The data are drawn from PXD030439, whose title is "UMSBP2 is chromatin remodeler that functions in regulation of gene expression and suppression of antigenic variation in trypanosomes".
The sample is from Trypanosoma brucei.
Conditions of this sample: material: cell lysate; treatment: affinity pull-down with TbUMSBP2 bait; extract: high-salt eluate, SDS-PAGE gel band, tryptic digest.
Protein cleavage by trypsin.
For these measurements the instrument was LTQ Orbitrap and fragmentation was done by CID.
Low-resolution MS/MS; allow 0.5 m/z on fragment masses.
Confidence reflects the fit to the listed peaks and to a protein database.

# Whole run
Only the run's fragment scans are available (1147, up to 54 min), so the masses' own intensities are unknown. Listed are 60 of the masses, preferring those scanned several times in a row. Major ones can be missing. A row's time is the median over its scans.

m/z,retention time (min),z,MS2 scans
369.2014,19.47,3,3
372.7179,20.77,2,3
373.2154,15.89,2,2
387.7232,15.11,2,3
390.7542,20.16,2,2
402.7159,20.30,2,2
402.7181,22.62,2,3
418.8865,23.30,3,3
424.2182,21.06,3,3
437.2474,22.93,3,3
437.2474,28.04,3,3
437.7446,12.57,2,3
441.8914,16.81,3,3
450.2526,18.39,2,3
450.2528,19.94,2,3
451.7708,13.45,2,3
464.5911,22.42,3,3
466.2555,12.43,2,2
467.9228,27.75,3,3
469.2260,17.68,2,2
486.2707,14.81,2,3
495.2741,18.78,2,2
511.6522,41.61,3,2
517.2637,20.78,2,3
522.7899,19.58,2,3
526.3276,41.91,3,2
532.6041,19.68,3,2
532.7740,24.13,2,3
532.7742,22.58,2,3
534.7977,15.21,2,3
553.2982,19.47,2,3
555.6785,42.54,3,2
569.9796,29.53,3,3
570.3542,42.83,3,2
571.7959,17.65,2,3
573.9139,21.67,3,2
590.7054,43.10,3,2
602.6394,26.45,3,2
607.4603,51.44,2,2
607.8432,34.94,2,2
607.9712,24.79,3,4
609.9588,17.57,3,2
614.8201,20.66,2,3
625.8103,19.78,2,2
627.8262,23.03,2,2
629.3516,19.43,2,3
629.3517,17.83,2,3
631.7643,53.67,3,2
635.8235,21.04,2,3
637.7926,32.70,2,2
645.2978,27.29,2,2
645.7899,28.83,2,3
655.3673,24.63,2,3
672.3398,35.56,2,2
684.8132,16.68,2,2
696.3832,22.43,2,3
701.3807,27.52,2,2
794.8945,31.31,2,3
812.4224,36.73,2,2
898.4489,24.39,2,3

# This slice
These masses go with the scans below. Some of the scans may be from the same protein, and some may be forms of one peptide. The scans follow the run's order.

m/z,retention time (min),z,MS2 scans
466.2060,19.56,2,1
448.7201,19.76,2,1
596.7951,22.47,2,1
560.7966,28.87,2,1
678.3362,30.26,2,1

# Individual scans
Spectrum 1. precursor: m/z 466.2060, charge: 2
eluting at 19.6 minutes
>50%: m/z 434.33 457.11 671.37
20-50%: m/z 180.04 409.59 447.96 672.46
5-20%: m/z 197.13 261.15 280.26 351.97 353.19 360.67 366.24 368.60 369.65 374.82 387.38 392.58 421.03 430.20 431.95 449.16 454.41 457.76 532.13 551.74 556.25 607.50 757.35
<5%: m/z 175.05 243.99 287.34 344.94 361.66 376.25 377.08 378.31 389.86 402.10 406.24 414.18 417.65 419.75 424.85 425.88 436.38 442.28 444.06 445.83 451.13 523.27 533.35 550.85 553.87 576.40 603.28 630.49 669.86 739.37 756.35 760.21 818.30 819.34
Explained peaks: 175.05 is y1 +R, 556.25 is y4 +M[+15.9949]FS, 671.37 is y5 +D, 818.30 is y6 +M[+15.9949], 261.15 is b2 +LM[+15.9949], 376.25 is b3 +D, 523.27 is b4 +M[+15.9949], 757.35 is b6 +FS, 739.37 is b6-H2O, 409.59 is y6²⁺ or y3, 457.11 is p-H2O²⁺, 672.46 is y5 13C
Proposed peptide: LM[+15.9949]DM[+15.9949]FSR, confident, 99%
From: Probable eukaryotic initiation factor 4A (Tb10.61.2130, Q388E8)

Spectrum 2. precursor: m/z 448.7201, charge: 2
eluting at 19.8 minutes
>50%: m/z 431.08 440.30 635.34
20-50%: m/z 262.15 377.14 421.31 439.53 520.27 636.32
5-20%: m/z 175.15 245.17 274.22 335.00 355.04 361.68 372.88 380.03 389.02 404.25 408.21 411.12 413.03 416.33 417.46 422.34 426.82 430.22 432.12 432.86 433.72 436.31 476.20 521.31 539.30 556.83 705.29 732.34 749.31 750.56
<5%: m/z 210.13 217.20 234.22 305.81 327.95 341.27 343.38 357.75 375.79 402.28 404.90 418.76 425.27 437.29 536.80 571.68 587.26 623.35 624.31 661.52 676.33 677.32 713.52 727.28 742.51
Explained peaks: 175.15 is y1 +R, 274.22 is y2 +V, 421.31 is y3 +M[+15.9949], 520.27 is y4 +V, 635.34 is y5 +D, 749.31 is y6 +N, 262.15 is b2 +FN, 377.14 is b3 +D, 476.20 is b4 +V, 623.35 is b5 +M[+15.9949], 404.25 is y3-NH3, 732.34 is y6-NH3, 245.17 is b2-NH3, 705.29 is b6-NH3, 234.22 is a2, 439.53 is p-H2O²⁺, 422.34 is y3 13C, 521.31 is y4 13C, 636.32 is y5 13C
Proposed peptide: FNDVM[+15.9949]VR, confident, 99%
From: glycine--tRNA ligase (Tb11.01.1400, Q383W5)

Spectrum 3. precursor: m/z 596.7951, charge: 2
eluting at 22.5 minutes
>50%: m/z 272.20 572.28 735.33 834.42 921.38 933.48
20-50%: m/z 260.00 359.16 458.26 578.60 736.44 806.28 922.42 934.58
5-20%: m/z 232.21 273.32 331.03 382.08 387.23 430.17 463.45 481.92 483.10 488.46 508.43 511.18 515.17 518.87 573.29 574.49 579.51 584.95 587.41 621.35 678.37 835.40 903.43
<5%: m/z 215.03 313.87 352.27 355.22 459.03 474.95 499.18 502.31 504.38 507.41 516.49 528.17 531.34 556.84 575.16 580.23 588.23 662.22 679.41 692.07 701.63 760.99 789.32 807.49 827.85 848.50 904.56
Explained peaks: 272.20 is y2 +PR, 387.23 is y3 +D, 515.17 is y5 +GA, 572.28 is y6 +G, 735.33 is y7 +Y, 834.42 is y8 +V, 933.48 is y9 +V, 260.00 is b2 +C[+57.0215]V, 359.16 is b3 +V, 621.35 is b5 +VY, 678.37 is b6 +G, 806.28 is b8 +GA, 921.38 is b9 +D, 903.43 is b9-H2O, 232.21 is a2, 430.17 is a4, 458.26 is y4 or b4, 573.29 is y6 13C, 679.41 is b6 13C, 736.44 is y7 13C, 835.40 is y8 13C, 904.56 is b9-H2O 13C, 922.42 is b9 13C, 934.58 is y9 13C
Proposed peptide: C[+57.0215]VVVYGGADPR, confident, 99%
From: Probable eukaryotic initiation factor 4A (Tb10.61.2130, Q388E8)

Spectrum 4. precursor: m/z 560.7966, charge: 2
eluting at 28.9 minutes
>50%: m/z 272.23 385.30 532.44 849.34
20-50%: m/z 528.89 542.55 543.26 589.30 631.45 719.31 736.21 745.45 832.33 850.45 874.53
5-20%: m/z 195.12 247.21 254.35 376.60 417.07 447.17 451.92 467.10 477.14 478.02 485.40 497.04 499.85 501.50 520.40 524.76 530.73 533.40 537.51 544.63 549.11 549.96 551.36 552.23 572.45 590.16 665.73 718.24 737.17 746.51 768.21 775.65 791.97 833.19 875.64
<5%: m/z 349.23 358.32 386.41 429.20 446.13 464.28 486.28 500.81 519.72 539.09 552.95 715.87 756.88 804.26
Explained peaks: 272.23 is y2 +PR, 385.30 is y3 +I, 532.44 is y4 +F, 631.45 is y5 +V, 745.45 is y6 +N, 874.53 is y7 +E, 247.21 is b2 +M[+15.9949]V, 589.30 is b5 +ENV, 849.34 is b7 +FI, 358.32 is b3-H2O, 719.31 is b6-NH3, 386.41 is y3 13C, 533.40 is y4 13C, 590.16 is b5 13C, 746.51 is y6 13C, 850.45 is b7 13C, 875.64 is y7 13C
Proposed peptide: M[+15.9949]VENVFIPR, confident, 99%
From: H(+)-transporting two-sector ATPase (Tb04.5E12.370, Q580D6)

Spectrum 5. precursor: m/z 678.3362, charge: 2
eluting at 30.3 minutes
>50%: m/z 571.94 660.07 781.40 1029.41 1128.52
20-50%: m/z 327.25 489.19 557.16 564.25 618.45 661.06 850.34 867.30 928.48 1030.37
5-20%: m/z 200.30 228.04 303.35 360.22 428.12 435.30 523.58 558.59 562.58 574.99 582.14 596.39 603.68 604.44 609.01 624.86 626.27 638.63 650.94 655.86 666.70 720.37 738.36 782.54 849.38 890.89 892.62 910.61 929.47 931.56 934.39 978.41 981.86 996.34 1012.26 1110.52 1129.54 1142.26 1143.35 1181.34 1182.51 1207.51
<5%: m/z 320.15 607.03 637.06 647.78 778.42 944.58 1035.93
Explained peaks: 303.35 is y2 +QR, 360.22 is y3 +G, 489.19 is y4 +E, 618.45 is y5 +E, 781.40 is y6 +Y, 928.48 is y7 +F, 1029.41 is y8 +T, 1128.52 is y9 +V, 228.04 is b2 +NI, 327.25 is b3 +V, 428.12 is b4 +T, 738.36 is b6 +FY, 867.30 is b7 +E, 996.34 is b8 +E, 1181.34 is b10 +GQ, 1110.52 is y9-H2O, 557.16 is b5-H2O, 720.37 is b6-H2O, 849.38 is b7-H2O, 850.34 is b7-NH3, 978.41 is b8-H2O, 782.54 is y6 13C, 929.47 is y7 13C, 1030.37 is y8 13C, 1129.54 is y9 13C, 1182.51 is b10 13C
Proposed peptide: NIVTFYEEGQR, confident, 99%
From: H(+)-transporting two-sector ATPase (Tb04.5E12.370, Q580D6)

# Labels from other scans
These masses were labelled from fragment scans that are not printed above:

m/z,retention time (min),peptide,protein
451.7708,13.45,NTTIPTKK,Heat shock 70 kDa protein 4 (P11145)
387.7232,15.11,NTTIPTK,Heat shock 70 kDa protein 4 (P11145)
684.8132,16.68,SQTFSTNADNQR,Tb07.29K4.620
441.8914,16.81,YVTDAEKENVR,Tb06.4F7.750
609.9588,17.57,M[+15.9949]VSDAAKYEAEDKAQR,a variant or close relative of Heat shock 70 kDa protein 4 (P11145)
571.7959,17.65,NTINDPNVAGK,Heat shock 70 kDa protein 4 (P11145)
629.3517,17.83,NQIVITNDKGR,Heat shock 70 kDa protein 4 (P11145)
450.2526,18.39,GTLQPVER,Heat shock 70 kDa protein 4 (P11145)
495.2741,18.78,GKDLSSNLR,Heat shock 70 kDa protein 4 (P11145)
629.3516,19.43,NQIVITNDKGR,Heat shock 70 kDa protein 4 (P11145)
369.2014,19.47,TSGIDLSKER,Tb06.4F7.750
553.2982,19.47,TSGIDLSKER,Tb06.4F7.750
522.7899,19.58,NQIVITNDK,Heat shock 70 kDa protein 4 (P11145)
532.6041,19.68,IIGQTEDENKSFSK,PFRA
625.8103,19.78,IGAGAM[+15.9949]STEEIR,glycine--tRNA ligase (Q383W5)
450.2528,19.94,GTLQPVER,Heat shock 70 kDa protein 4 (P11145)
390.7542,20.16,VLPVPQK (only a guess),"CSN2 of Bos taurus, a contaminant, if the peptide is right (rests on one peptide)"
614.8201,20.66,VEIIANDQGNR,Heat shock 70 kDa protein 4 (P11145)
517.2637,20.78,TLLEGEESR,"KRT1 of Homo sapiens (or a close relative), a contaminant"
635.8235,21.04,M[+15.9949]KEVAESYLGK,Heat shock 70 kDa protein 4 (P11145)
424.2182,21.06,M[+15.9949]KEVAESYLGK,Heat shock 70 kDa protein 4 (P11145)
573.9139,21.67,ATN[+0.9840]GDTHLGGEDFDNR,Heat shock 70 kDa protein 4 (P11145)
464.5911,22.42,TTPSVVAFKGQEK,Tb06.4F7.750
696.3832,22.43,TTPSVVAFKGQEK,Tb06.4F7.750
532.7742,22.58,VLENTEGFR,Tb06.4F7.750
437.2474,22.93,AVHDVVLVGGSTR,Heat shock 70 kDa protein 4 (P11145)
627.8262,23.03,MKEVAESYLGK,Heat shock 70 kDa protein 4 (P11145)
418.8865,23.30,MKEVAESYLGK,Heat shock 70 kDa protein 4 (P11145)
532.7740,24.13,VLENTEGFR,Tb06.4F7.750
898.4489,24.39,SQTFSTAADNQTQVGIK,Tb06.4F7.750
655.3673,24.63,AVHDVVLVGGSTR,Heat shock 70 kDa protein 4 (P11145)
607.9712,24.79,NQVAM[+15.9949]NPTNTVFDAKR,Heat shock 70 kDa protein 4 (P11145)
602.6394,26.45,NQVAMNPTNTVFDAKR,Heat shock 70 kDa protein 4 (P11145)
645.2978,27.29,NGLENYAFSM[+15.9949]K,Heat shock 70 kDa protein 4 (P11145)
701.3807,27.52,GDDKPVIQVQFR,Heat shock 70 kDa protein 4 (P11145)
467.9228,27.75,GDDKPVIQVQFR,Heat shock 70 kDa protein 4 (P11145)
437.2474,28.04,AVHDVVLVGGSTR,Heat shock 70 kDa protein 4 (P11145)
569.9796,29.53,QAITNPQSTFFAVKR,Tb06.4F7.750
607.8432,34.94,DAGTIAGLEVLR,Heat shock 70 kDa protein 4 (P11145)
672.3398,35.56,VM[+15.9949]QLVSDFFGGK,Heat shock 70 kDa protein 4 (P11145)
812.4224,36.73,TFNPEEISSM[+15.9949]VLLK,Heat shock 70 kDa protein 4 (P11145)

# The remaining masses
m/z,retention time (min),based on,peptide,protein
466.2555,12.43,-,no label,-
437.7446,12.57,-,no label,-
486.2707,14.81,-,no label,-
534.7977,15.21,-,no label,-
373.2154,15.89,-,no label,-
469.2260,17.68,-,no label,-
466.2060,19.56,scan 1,LM[+15.9949]DM[+15.9949]FSR,Probable eukaryotic initiation factor 4A (Q388E8)
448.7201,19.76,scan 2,FNDVM[+15.9949]VR,glycine--tRNA ligase (Q383W5)
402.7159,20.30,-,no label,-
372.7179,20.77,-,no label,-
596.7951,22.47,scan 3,C[+57.0215]VVVYGGADPR,Probable eukaryotic initiation factor 4A (Q388E8)
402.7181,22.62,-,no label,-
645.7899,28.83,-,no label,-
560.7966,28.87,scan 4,M[+15.9949]VENVFIPR,Tb04.5E12.370
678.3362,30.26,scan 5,NIVTFYEEGQR,Tb04.5E12.370
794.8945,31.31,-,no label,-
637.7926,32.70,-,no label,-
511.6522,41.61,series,"probably an ethoxylated polymer, in a series with steps of C2H4O",-
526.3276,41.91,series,"probably an ethoxylated polymer, in a series with steps of C2H4O",-
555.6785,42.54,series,"probably an ethoxylated polymer, in a series with steps of C2H4O",-
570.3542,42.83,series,"probably an ethoxylated polymer, in a series with steps of C2H4O",-
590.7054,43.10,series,"probably an ethoxylated polymer, in a series with steps of C2H4O",-
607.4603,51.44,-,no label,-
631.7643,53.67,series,"probably an ethoxylated polymer, in a series with steps of C2H4O",-

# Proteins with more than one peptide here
- Scans 1 and 3: 2 peptides of Probable eukaryotic initiation factor 4A (Tb10.61.2130, Q388E8). These scans cover residues 267-277 and 297-303 of its 660 residues.
- Scans 4 and 5: 2 peptides of H(+)-transporting two-sector ATPase (Tb04.5E12.370, Q580D6). These scans cover residues 108-116 and 538-548 of its 610 residues.